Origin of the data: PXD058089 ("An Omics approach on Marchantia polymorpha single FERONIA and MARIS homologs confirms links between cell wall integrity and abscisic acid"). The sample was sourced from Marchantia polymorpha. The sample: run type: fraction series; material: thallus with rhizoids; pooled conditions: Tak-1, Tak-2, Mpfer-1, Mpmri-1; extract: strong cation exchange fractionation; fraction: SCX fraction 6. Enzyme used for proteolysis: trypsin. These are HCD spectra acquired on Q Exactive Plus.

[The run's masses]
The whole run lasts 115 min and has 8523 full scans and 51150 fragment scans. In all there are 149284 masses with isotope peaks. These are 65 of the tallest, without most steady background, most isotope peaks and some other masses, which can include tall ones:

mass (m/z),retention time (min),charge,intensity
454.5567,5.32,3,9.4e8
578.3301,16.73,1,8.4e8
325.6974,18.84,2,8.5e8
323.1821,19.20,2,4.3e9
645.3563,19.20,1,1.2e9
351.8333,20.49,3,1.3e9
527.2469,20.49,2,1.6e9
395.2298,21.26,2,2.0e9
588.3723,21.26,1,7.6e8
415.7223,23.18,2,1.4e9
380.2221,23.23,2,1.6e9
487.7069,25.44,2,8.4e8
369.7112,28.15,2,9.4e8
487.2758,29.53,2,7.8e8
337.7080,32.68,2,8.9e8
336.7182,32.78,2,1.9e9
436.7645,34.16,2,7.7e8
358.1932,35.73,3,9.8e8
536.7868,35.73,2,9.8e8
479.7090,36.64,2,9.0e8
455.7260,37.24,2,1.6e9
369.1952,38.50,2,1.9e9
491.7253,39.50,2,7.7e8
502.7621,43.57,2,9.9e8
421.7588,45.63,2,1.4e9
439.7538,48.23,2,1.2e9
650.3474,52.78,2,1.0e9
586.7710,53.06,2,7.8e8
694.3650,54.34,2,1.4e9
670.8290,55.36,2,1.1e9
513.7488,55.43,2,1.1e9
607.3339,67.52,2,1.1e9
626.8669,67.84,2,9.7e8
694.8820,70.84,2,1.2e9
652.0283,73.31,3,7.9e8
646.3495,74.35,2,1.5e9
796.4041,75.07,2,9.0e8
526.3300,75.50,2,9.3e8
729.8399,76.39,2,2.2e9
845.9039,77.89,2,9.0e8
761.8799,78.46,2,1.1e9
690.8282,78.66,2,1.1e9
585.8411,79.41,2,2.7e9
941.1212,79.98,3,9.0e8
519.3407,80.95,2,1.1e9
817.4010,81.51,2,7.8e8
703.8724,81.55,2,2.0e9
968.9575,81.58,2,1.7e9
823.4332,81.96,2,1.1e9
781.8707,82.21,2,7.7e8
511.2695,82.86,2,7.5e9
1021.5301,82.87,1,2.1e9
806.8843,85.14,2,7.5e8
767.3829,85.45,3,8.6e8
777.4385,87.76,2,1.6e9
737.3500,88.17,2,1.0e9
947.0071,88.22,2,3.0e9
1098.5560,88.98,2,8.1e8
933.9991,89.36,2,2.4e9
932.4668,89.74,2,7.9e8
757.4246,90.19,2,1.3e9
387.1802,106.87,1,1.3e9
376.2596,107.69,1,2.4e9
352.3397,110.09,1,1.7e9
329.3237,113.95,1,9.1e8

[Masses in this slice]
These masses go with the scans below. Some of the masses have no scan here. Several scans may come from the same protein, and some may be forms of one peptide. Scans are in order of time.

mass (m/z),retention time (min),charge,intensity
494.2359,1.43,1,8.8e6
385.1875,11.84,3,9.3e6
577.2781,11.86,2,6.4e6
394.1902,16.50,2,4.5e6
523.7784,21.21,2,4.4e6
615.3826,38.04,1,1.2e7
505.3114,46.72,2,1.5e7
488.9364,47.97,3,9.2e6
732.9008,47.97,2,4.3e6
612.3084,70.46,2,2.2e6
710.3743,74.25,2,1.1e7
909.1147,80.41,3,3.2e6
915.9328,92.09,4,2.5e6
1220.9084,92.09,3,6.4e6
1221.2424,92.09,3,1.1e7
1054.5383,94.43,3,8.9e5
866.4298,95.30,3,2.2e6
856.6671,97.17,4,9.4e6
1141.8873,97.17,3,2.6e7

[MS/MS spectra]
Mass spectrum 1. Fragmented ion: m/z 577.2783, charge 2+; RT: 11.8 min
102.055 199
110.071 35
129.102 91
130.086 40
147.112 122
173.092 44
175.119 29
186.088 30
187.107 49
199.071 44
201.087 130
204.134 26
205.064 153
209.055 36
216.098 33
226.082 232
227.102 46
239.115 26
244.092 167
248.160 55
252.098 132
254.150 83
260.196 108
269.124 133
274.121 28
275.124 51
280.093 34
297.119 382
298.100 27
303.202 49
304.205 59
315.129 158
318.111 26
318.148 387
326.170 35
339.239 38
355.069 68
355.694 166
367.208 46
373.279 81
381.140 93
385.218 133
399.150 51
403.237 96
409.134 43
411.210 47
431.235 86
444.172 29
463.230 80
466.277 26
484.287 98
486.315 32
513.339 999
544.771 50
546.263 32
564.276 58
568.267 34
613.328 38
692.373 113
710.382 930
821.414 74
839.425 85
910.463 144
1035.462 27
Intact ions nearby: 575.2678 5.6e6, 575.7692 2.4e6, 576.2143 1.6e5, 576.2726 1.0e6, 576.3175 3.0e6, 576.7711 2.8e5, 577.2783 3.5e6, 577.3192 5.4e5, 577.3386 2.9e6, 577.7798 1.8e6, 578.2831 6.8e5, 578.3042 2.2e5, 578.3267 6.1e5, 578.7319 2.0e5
Interpretation: ENAEPEVHTK
Conf.: 99%
Not ruled out: nothing close
Protein: Uncharacterized protein (AXG93_2381s1380, A0A176VQ56)
Identified fragments: 102.055 a1; 110.071 immonium H; 129.102 y1-H2O; 130.086 y1-NH3; 147.112 y1; 173.092 AE-CO internal; 186.088 NA internal; 201.087 AE internal; 216.098 a2; 226.082 b2-H2O; 227.102 EP internal; 239.115 HT internal; 244.092 b2; 248.160 y2; 297.119 b3-H2O; 298.100 b3-NH3; 315.129 b3; 326.170 PEV internal; 355.694 y6^2; 367.208 y3-H2O; 385.218 y3; 411.210 y7-H2O^2; 444.172 b4; 463.230 PEVH internal; 466.277 y4-H2O; 484.287 y4; 564.276 PEVHT internal; 568.267 parent-H2O^2; 613.328 y5; 692.373 y6-H2O; 710.382 y6; 821.414 y7-H2O; 839.425 y7; 910.463 y8

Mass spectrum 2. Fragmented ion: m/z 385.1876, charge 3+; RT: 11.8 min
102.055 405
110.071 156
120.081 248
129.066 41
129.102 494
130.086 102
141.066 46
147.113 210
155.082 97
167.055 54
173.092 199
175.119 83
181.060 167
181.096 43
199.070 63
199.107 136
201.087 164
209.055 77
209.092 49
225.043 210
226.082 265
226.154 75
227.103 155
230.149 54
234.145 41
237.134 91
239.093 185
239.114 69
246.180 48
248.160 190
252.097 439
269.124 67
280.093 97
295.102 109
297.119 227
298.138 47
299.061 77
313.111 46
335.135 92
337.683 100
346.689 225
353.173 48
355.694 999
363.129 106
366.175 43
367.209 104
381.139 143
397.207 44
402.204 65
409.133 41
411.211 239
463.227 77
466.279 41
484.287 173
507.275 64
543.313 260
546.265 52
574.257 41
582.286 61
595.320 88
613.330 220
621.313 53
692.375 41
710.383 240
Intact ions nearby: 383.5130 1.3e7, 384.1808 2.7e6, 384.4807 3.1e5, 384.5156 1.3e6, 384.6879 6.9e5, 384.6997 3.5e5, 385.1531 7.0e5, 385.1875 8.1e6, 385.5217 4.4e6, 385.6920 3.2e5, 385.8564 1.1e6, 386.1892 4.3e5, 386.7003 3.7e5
The same neutral mass as scan 1, at another charge and at about the same time. Recurring here: scan 1's y1, y2, y4, y5, y6 and y6^2.
Interpretation: ENAEPEVHTK
Conf.: 99%
Not ruled out: nothing close
Protein: Uncharacterized protein (AXG93_2381s1380, A0A176VQ56)
Identified fragments: 102.055 a1; 110.071 immonium H; 129.102 y1-H2O; 130.086 y1-NH3; 147.113 y1; 173.092 AE-CO internal; 199.107 EP-CO internal; 201.087 AE internal; 209.092 EP-H2O internal; 226.082 b2-H2O; 227.103 EP internal; 230.149 y2-H2O; 237.134 VH internal; 239.114 HT internal; 248.160 y2; 297.119 b3-H2O; 298.138 AEP internal; 346.689 y6-H2O^2; 355.694 y6^2; 366.175 EVH internal; 367.209 y3-H2O; 411.211 y7-H2O^2; 463.227 PEVH internal; 466.279 y4-H2O; 484.287 y4; 595.320 y5-H2O; 613.330 y5; 692.375 y6-H2O; 710.383 y6

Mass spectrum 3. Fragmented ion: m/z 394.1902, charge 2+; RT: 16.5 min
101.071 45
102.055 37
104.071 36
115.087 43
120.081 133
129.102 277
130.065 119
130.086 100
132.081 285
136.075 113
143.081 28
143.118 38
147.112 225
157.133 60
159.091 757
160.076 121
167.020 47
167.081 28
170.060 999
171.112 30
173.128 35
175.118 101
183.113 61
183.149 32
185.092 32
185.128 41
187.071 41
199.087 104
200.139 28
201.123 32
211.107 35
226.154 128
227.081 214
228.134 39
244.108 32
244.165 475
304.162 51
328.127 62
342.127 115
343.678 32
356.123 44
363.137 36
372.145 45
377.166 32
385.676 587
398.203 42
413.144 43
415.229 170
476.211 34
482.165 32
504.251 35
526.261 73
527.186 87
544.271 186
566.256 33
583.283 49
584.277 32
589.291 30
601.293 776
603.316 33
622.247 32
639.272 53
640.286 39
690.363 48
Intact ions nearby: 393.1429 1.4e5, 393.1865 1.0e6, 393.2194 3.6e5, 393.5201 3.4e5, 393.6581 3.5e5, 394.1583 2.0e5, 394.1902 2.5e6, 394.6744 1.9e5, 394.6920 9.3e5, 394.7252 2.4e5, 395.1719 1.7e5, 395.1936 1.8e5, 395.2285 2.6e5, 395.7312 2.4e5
Interpretation: WGEGNPK
Conf.: 99%
Not ruled out: nothing close
Protein: glucan 1,3-beta-glucosidase (MARPO_0023s0008, A0A2R6XC23)
Identified fragments: 102.055 immonium E; 129.102 y1-H2O; 130.086 y1-NH3; 147.112 y1; 159.091 immonium W; 187.071 GE internal; 226.154 y2-H2O; 244.108 b2; 244.165 y2; 385.676 parent-NH3^2; 398.203 y4-NH3; 415.229 y4; 526.261 y5-H2O; 527.186 b5-NH3; 544.271 y5; 583.283 y6-H2O; 601.293 y6

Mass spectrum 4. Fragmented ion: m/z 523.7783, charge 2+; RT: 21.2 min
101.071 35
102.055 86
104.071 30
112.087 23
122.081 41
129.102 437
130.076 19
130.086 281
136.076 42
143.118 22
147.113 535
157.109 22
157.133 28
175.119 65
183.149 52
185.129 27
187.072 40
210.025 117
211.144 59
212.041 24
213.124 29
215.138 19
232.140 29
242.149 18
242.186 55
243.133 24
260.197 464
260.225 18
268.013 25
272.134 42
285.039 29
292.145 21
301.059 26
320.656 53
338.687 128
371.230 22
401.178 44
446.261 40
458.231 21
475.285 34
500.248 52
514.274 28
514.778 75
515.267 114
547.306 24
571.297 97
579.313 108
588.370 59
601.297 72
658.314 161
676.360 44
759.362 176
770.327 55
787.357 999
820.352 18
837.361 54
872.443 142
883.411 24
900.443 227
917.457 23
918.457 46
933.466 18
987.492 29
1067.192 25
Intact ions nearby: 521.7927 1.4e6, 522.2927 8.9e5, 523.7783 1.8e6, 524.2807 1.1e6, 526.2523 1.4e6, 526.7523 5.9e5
Interpretation: RDEVTGELK
Conf.: 99%
Not ruled out: nothing close
Protein: Uncharacterized protein (AXG93_2520s1200, A0A176W3L1)
Identified fragments: 102.055 immonium E; 112.087 immonium R-NH3; 129.102 y1-H2O; 130.086 y1-NH3; 147.113 y1; 187.072 GE internal; 215.138 EL-CO internal; 242.186 y2-H2O; 243.133 EL internal; 260.197 y2; 272.134 b2; 292.145 b5-H2O^2; 320.656 b6-H2O^2; 371.230 y3-H2O; 401.178 b3; 446.261 y4; 500.248 b4; 514.778 parent-H2O^2; 515.267 parent-NH3^2; 547.306 y5; 601.297 b5; 658.314 b6; 759.362 a7; 770.327 b7-NH3; 787.357 b7; 872.443 y8-H2O; 883.411 b8-NH3; 900.443 b8

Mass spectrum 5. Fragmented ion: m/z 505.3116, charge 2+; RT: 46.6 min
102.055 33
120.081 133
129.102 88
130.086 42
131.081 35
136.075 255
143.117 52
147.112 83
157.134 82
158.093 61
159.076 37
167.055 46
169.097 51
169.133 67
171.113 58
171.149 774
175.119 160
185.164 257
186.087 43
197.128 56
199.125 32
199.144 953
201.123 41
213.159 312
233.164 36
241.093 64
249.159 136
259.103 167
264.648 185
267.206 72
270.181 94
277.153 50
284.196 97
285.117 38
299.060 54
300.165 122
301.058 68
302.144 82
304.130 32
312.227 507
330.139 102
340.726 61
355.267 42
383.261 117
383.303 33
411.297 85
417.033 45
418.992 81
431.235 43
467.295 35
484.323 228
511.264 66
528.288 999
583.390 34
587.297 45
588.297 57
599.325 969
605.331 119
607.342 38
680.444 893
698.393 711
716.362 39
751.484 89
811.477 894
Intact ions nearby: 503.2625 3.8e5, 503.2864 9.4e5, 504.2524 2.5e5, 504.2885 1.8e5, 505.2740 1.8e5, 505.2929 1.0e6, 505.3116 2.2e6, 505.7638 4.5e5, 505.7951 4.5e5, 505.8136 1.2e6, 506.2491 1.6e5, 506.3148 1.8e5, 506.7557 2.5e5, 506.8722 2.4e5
Interpretation: VVLVAPAANR
Conf.: 99%
Not ruled out: nothing close
Protein: Uncharacterized protein (AXG93_2520s1200, A0A176W3L1)
Identified fragments: 143.117 VA-CO internal; 158.093 y1-NH3; 169.097 AP internal; 171.113 VA internal; 171.149 a2; 175.119 y1; 185.164 VL-CO internal; 186.087 AN internal; 199.144 b2; 213.159 VL internal; 264.648 y5^2; 284.196 LVA internal; 300.165 y6^2; 312.227 b3; 383.303 a4; 411.297 b4; 431.235 y4; 511.264 y5-NH3; 528.288 y5; 599.325 y6; 698.393 y7; 811.477 y8
Probably co-isolated: GSNAPVPVIR [z=2] - 259.103 b3; 330.139 b4; 484.323 y4; 583.390 y5; 680.444 y6; 751.484 y7

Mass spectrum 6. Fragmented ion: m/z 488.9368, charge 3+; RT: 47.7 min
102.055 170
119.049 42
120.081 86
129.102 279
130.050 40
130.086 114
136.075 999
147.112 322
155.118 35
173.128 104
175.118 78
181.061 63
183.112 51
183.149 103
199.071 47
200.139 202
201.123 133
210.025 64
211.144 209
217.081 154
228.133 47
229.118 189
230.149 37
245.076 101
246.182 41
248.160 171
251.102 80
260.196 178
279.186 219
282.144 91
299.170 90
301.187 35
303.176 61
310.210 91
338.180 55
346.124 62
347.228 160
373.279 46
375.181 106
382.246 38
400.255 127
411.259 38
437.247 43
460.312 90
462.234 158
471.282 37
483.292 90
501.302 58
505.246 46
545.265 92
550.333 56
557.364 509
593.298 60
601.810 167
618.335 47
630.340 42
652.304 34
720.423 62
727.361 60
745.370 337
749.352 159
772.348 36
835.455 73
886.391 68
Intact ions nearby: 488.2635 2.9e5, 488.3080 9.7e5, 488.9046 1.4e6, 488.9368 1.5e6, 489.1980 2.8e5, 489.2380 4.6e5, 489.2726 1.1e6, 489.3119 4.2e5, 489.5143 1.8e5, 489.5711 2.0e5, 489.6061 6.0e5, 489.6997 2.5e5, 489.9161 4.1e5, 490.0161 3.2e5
Interpretation: KATVTEDYPLVTK
Conf.: 99%
Not ruled out: nothing close
Protein: Uncharacterized protein (AXG93_2381s1380, A0A176VQ56)
Identified fragments: 102.055 immonium E; 129.102 y1-H2O; 130.086 y1-NH3; 136.075 immonium Y; 147.112 y1; 173.128 TV-CO internal; 183.112 b2-NH3; 183.149 PL-CO internal; 200.139 b2; 201.123 TV internal; 211.144 PL internal; 217.081 ED-CO internal; 230.149 y2-H2O; 245.076 ED internal; 248.160 y2; 279.186 y5^2; 301.187 b3; 310.210 PLV internal; 346.124 TED internal; 347.228 y3; 382.246 b4-H2O; 400.255 b4; 411.259 PLVT internal; 460.312 y4; 483.292 b5-H2O; 501.302 b5; 557.364 y5; 630.340 b6; 720.423 y6; 727.361 b7-H2O; 745.370 b7; 835.455 y7

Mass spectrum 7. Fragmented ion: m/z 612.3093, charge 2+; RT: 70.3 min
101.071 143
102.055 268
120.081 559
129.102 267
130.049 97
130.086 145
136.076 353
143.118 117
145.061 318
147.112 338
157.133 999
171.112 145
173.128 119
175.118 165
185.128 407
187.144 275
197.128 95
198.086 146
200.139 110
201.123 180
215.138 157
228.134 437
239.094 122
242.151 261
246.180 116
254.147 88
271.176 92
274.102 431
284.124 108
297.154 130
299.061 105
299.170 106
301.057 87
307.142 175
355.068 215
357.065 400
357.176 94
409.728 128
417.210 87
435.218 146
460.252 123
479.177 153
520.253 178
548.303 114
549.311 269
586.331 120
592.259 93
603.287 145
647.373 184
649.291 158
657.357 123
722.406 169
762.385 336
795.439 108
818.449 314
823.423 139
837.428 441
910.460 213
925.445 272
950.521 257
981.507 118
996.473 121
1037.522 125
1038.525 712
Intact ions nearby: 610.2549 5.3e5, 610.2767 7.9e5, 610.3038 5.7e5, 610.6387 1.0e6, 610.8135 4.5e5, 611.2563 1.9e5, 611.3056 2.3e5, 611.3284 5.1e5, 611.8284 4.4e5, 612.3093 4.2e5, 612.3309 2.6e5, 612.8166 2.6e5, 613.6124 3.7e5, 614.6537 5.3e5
Interpretation: GGLAYLENVC[Carbamidomethyl]K
Conf.: 99%
Not ruled out: nothing close
Protein: glucan 1,3-beta-glucosidase (MARPO_0023s0008, A0A2R6XC23)
Identified fragments: 102.055 immonium E; 129.102 y1-H2O; 130.086 y1-NH3; 136.076 immonium Y; 147.112 y1; 200.139 a3; 228.134 b3; 271.176 a4; 299.170 b4; 307.142 y2; 520.253 y4; 649.291 y5; 762.385 y6; 925.445 y7; 996.473 y8

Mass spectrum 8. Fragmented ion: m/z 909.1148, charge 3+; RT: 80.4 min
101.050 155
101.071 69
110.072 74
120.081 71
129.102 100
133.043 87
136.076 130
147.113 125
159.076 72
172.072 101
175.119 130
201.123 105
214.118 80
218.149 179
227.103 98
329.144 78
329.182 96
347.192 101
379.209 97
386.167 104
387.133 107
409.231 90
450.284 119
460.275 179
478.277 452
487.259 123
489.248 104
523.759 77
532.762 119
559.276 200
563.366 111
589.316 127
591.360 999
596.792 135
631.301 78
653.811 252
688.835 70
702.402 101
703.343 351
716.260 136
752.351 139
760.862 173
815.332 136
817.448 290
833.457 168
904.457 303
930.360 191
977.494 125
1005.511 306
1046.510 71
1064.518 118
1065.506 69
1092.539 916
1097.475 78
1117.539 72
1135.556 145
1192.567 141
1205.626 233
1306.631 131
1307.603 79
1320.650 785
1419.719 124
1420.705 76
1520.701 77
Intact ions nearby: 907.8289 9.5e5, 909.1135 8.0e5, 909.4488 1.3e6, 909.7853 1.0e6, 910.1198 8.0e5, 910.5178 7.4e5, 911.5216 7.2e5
Interpretation: LGAHVLPEC[Carbamidomethyl]SAGNVDISTSDLELEAK
Conf.: 99%
Not ruled out: nothing close
Protein: Uncharacterized protein (AXG93_2381s1380, A0A176VQ56)
Identified fragments: 110.072 immonium H; 129.102 y1-H2O; 133.043 immonium C(cam); 147.113 y1; 159.076 SA internal; 172.072 GN internal; 201.123 y2-NH3; 214.118 NV internal; 218.149 y2; 227.103 PE internal; 329.144 NVD internal; 329.182 y3-H2O; 347.192 y3; 379.209 b4; 386.167 GNVD internal; 387.133 PEC[Carbamidomethyl] internal; 409.231 b8^2; 450.284 a5; 460.275 y4; 478.277 b5; 489.248 b9^2; 523.759 b10-H2O^2; 532.762 b10^2; 559.276 b11-H2O^2; 563.366 a6; 589.316 y5; 591.360 b6; 596.792 b12^2; 653.811 b13^2; 702.402 y6; 703.343 b14^2; 752.351 b15-NH3^2; 760.862 b15^2; 817.448 b8; 904.457 y8; 977.494 b9; 1005.511 y9; 1046.510 b10-H2O; 1064.518 b10; 1092.539 y10; 1117.539 b11-H2O; 1135.556 b11; 1192.567 b12; 1205.626 y11; 1320.650 y12; 1419.719 y13; 1520.701 b15

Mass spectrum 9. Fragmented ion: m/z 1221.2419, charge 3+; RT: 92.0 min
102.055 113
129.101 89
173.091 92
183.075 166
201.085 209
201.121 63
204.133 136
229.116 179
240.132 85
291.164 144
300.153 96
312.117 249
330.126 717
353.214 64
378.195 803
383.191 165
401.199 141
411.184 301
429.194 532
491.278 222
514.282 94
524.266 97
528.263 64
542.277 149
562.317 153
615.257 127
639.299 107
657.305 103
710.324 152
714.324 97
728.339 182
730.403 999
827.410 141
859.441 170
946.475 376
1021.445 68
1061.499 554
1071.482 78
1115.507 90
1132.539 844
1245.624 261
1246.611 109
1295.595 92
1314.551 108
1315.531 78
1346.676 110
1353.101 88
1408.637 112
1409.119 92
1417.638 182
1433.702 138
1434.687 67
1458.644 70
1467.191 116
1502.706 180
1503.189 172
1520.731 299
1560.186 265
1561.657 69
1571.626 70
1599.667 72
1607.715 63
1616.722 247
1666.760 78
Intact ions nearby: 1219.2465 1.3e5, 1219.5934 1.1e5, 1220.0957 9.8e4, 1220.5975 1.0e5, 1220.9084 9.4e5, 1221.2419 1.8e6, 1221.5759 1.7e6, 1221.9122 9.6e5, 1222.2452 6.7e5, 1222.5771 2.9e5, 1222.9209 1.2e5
Interpretation: EAEVIDAVEDNFVTHADEGVSSTLADSEPAAISSGK via the M+1 peak
Conf.: 99%
Not ruled out: nothing close
Protein: Uncharacterized protein (AXG93_2381s1380, A0A176VQ56)
Identified fragments: 102.055 a1; 129.101 y1-H2O; 173.091 a2; 183.075 b2-H2O; 201.085 b2; 201.121 VT internal; 204.133 y2; 229.116 EV internal; 240.132 PAA internal; 291.164 y3; 300.153 AEV internal; 312.117 b3-H2O; 330.126 b3; 353.214 PAAI internal; 378.195 y4; 401.199 a4; 411.184 b4-H2O; 429.194 b4; 491.278 y5; 514.282 a5; 524.266 b5-H2O; 542.277 b5; 562.317 y6; 639.299 b6-H2O; 657.305 b6; 710.324 b7-H2O; 728.339 b7; 730.403 y8; 827.410 b8; 859.441 y9; 946.475 y10; 1021.445 b19^2; 1061.499 y11; 1071.482 b10; 1115.507 y23^2; 1132.539 y12; 1245.624 y13; 1295.595 y26^2; 1346.676 y14; 1408.637 y28-H2O^2; 1409.119 y28-NH3^2; 1417.638 y28^2; 1433.702 y15; 1520.731 y16

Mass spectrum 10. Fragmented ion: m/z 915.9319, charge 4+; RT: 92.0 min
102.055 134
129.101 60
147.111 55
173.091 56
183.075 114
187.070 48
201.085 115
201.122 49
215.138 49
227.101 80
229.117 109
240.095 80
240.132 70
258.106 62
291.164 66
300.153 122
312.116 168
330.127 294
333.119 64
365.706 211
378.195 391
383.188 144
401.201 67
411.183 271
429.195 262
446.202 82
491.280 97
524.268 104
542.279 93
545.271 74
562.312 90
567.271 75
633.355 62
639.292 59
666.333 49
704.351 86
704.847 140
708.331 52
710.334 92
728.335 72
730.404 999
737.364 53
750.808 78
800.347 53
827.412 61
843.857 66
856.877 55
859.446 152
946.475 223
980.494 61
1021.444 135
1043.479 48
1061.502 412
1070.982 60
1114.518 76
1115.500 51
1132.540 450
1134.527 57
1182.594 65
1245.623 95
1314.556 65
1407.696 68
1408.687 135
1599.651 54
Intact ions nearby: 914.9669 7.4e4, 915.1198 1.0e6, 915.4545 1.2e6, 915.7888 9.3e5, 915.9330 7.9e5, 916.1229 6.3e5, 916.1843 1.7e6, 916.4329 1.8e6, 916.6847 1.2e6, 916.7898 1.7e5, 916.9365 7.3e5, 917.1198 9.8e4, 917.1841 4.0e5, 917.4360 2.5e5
Interpretation: EAEVIDAVEDNFVTHADEGVSSTLADSEPAAISSGK
Conf.: 99%
Not ruled out: nothing close
Protein: Uncharacterized protein (AXG93_2381s1380, A0A176VQ56)
Identified fragments: 102.055 a1; 129.101 y1-H2O; 147.111 y1; 173.091 a2; 183.075 b2-H2O; 187.070 DA internal; 201.085 b2; 201.122 VT internal; 215.138 TL internal; 227.101 EP internal; 229.117 EV internal; 240.132 PAA internal; 291.164 y3; 300.153 AEV internal; 312.116 b3-H2O; 330.127 b3; 365.706 y8^2; 378.195 y4; 401.201 a4; 411.183 b4-H2O; 429.195 b4; 491.280 y5; 524.268 b5-H2O; 542.279 b5; 562.312 y6; 633.355 y7; 639.292 b6-H2O; 710.334 y22^3; 728.335 b7; 730.404 y8; 827.412 b8; 859.446 y9; 946.475 y10; 1021.444 b19^2; 1061.502 y11; 1070.982 b20^2; 1132.540 y12; 1245.623 y13

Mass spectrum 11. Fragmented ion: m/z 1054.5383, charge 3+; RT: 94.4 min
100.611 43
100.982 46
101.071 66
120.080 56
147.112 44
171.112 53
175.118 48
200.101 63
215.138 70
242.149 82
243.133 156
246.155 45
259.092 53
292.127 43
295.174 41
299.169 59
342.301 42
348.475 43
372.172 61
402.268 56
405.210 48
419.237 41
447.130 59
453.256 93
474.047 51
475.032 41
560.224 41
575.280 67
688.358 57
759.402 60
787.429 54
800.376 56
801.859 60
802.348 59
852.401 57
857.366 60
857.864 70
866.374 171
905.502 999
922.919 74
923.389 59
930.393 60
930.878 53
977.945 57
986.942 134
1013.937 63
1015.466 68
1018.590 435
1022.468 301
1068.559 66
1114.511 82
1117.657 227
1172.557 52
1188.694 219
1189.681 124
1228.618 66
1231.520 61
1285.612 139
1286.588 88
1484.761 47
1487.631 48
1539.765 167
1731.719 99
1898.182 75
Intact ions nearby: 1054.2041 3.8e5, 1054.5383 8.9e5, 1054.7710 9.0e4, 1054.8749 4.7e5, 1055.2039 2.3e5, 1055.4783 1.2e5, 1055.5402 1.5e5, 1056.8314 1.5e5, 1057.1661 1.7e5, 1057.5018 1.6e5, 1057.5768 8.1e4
Interpretation: IEEESEGLRELSDDELQAVLPTAAYALAK via the M+1 peak
Conf.: 90%
Not ruled out: nothing close
Protein: Uncharacterized protein (AXG93_2520s1200, A0A176W3L1)
Identified fragments: 101.071 immonium Q; 147.112 y1; 171.112 GL internal; 200.101 QA internal; 215.138 a2; 242.149 LQ internal; 243.133 b2; 259.092 EE internal; 299.169 QAV internal; 372.172 b3; 402.268 y4; 447.130 SDDE internal; 453.256 y9^2; 575.280 PTAAYA internal; 801.859 b14^2; 857.366 b15-H2O^2; 857.864 b15-NH3^2; 866.374 b15^2; 905.502 y9; 922.919 b16^2; 977.945 b17-H2O^2; 986.942 b17^2; 1018.590 y10; 1022.468 b18^2; 1117.657 y11; 1188.694 y12; 1285.612 b11

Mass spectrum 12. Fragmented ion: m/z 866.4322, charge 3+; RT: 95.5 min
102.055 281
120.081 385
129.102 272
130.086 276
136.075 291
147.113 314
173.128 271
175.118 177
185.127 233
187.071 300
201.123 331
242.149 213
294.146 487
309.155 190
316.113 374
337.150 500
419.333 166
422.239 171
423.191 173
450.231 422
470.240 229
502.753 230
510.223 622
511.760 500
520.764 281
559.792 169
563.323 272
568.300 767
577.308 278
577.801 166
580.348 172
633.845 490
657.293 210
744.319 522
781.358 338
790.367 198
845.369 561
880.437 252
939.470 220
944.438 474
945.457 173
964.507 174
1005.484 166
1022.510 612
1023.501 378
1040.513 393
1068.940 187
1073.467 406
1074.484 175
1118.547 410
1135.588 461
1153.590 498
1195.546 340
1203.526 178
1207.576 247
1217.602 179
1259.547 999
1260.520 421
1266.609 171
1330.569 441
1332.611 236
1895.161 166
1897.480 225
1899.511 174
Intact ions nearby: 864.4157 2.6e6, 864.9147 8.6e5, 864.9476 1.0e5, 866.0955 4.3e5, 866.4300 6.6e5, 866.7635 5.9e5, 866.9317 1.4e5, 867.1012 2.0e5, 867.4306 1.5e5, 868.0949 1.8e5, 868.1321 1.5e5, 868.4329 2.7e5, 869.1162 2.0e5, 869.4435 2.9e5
Interpretation: QPGAILTEETLLAGEEVTSFSEM[Oxidation]K via the M+1 peak
Conf.: 99%
Not ruled out: nothing close
Protein: Uncharacterized protein (AXG93_2381s1380, A0A176VQ56)
Identified fragments: 102.055 immonium E; 120.081 immonium F; 129.102 y1-H2O; 130.086 y1-NH3; 147.113 y1; 173.128 VT-CO internal; 185.127 AI internal; 187.071 GE internal; 201.123 VT internal; 242.149 GAI internal; 294.146 y2; 316.113 GEE internal; 337.150 b4-NH3; 423.191 y3; 450.231 b5-NH3; 510.223 y4; 563.323 b6-NH3; 580.348 b6; 657.293 y5; 744.319 y6; 845.369 y7; 880.437 y8-CH4SO; 939.470 b9; 944.438 y8; 1022.510 b10-H2O; 1023.501 b10-NH3; 1040.513 b10; 1073.467 y9; 1135.588 b11-H2O; 1153.590 b11; 1195.546 y11-CH4SO; 1259.547 y11; 1330.569 y12

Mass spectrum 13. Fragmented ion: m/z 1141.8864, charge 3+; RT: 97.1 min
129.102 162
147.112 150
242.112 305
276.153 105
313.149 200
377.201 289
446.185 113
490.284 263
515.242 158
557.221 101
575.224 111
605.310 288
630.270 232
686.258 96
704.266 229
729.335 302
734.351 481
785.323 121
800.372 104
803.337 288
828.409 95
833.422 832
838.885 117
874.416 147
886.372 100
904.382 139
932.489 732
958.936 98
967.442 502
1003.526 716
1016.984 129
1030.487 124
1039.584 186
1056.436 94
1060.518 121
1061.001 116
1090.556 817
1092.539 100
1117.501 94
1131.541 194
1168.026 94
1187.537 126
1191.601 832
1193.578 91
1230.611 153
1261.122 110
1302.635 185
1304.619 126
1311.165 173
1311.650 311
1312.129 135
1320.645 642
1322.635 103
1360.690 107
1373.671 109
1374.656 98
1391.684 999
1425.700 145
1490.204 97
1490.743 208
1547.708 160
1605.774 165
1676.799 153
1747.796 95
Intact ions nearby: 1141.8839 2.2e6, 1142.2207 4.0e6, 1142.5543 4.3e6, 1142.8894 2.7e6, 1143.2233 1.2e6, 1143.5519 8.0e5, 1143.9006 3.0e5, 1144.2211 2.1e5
Interpretation: ASTADEEVTSTIVKDEAADVAETSAVVEDLTEK
Conf.: 99%
Not ruled out: nothing close
Protein: Uncharacterized protein (AXG93_2381s1380, A0A176VQ56)
Identified fragments: 129.102 y1-H2O; 147.112 y1; 242.112 b3-H2O; 276.153 y2; 313.149 b4-H2O; 377.201 y3; 446.185 b5; 490.284 y4; 557.221 b6-H2O; 575.224 b6; 605.310 y5; 686.258 b7-H2O; 704.266 b7; 734.351 y6; 785.323 b8-H2O; 803.337 b8; 833.422 y7; 838.885 b16^2; 874.416 b17^2; 886.372 b9-H2O; 904.382 b9; 932.489 y8; 958.936 b19-NH3^2; 967.442 b19^2; 1003.526 y9; 1016.984 b20^2; 1060.518 y20^2; 1090.556 y10; 1187.537 b12-H2O; 1191.601 y11; 1302.635 y12-H2O; 1304.619 b13; 1320.645 y12; 1360.690 y26^2; 1373.671 y13-H2O; 1374.656 y13-NH3; 1391.684 y13; 1490.743 y14; 1605.774 y15; 1747.796 b17

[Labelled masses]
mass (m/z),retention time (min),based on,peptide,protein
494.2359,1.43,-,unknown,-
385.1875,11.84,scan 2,ENAEPEVHTK,Uncharacterized protein (A0A176VQ56)
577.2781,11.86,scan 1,ENAEPEVHTK,Uncharacterized protein (A0A176VQ56)
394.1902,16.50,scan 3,WGEGNPK,"glucan 1,3-beta-glucosidase (A0A2R6XC23)"
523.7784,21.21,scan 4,RDEVTGELK,Uncharacterized protein (A0A176W3L1)
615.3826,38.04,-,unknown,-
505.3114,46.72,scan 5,VVLVAPAANR,Uncharacterized protein (A0A176W3L1)
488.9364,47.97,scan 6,KATVTEDYPLVTK,Uncharacterized protein (A0A176VQ56)
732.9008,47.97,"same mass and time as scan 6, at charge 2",KATVTEDYPLVTK,Uncharacterized protein (A0A176VQ56)
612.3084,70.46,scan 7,GGLAYLENVC[Carbamidomethyl]K,"glucan 1,3-beta-glucosidase (A0A2R6XC23)"
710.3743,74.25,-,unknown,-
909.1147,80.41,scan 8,LGAHVLPEC[Carbamidomethyl]SAGNVDISTSDLELEAK,Uncharacterized protein (A0A176VQ56)
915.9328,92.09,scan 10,EAEVIDAVEDNFVTHADEGVSSTLADSEPAAISSGK,Uncharacterized protein (A0A176VQ56)
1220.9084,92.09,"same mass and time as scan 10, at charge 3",EAEVIDAVEDNFVTHADEGVSSTLADSEPAAISSGK,Uncharacterized protein (A0A176VQ56)
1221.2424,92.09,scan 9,EAEVIDAVEDNFVTHADEGVSSTLADSEPAAISSGK via the M+1 peak,Uncharacterized protein (A0A176VQ56)
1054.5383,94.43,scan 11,IEEESEGLRELSDDELQAVLPTAAYALAK via the M+1 peak,Uncharacterized protein (A0A176W3L1)
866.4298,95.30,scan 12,QPGAILTEETLLAGEEVTSFSEM[Oxidation]K via the M+1 peak,Uncharacterized protein (A0A176VQ56)
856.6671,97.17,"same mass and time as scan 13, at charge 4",ASTADEEVTSTIVKDEAADVAETSAVVEDLTEK,Uncharacterized protein (A0A176VQ56)
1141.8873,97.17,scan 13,ASTADEEVTSTIVKDEAADVAETSAVVEDLTEK,Uncharacterized protein (A0A176VQ56)

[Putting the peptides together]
- Scans 1, 2, 6, 8, 9, 10, 12 and 13: 6 peptides of Uncharacterized protein (AXG93_2381s1380, A0A176VQ56). These scans cover residues 3800-3835, 3871-3894, 3907-3939, 4058-4067, 4179-4204 and 4224-4236 of its 4266 residues.
- Scans 3 and 7: 2 peptides of glucan 1,3-beta-glucosidase (MARPO_0023s0008, A0A2R6XC23). These scans cover residues 128-138 and 259-265 of its 408 residues.
- Scans 4, 5 and 11: 3 peptides of Uncharacterized protein (AXG93_2520s1200, A0A176W3L1). These scans cover residues 118-127, 171-199 and 270-278 of its 323 residues.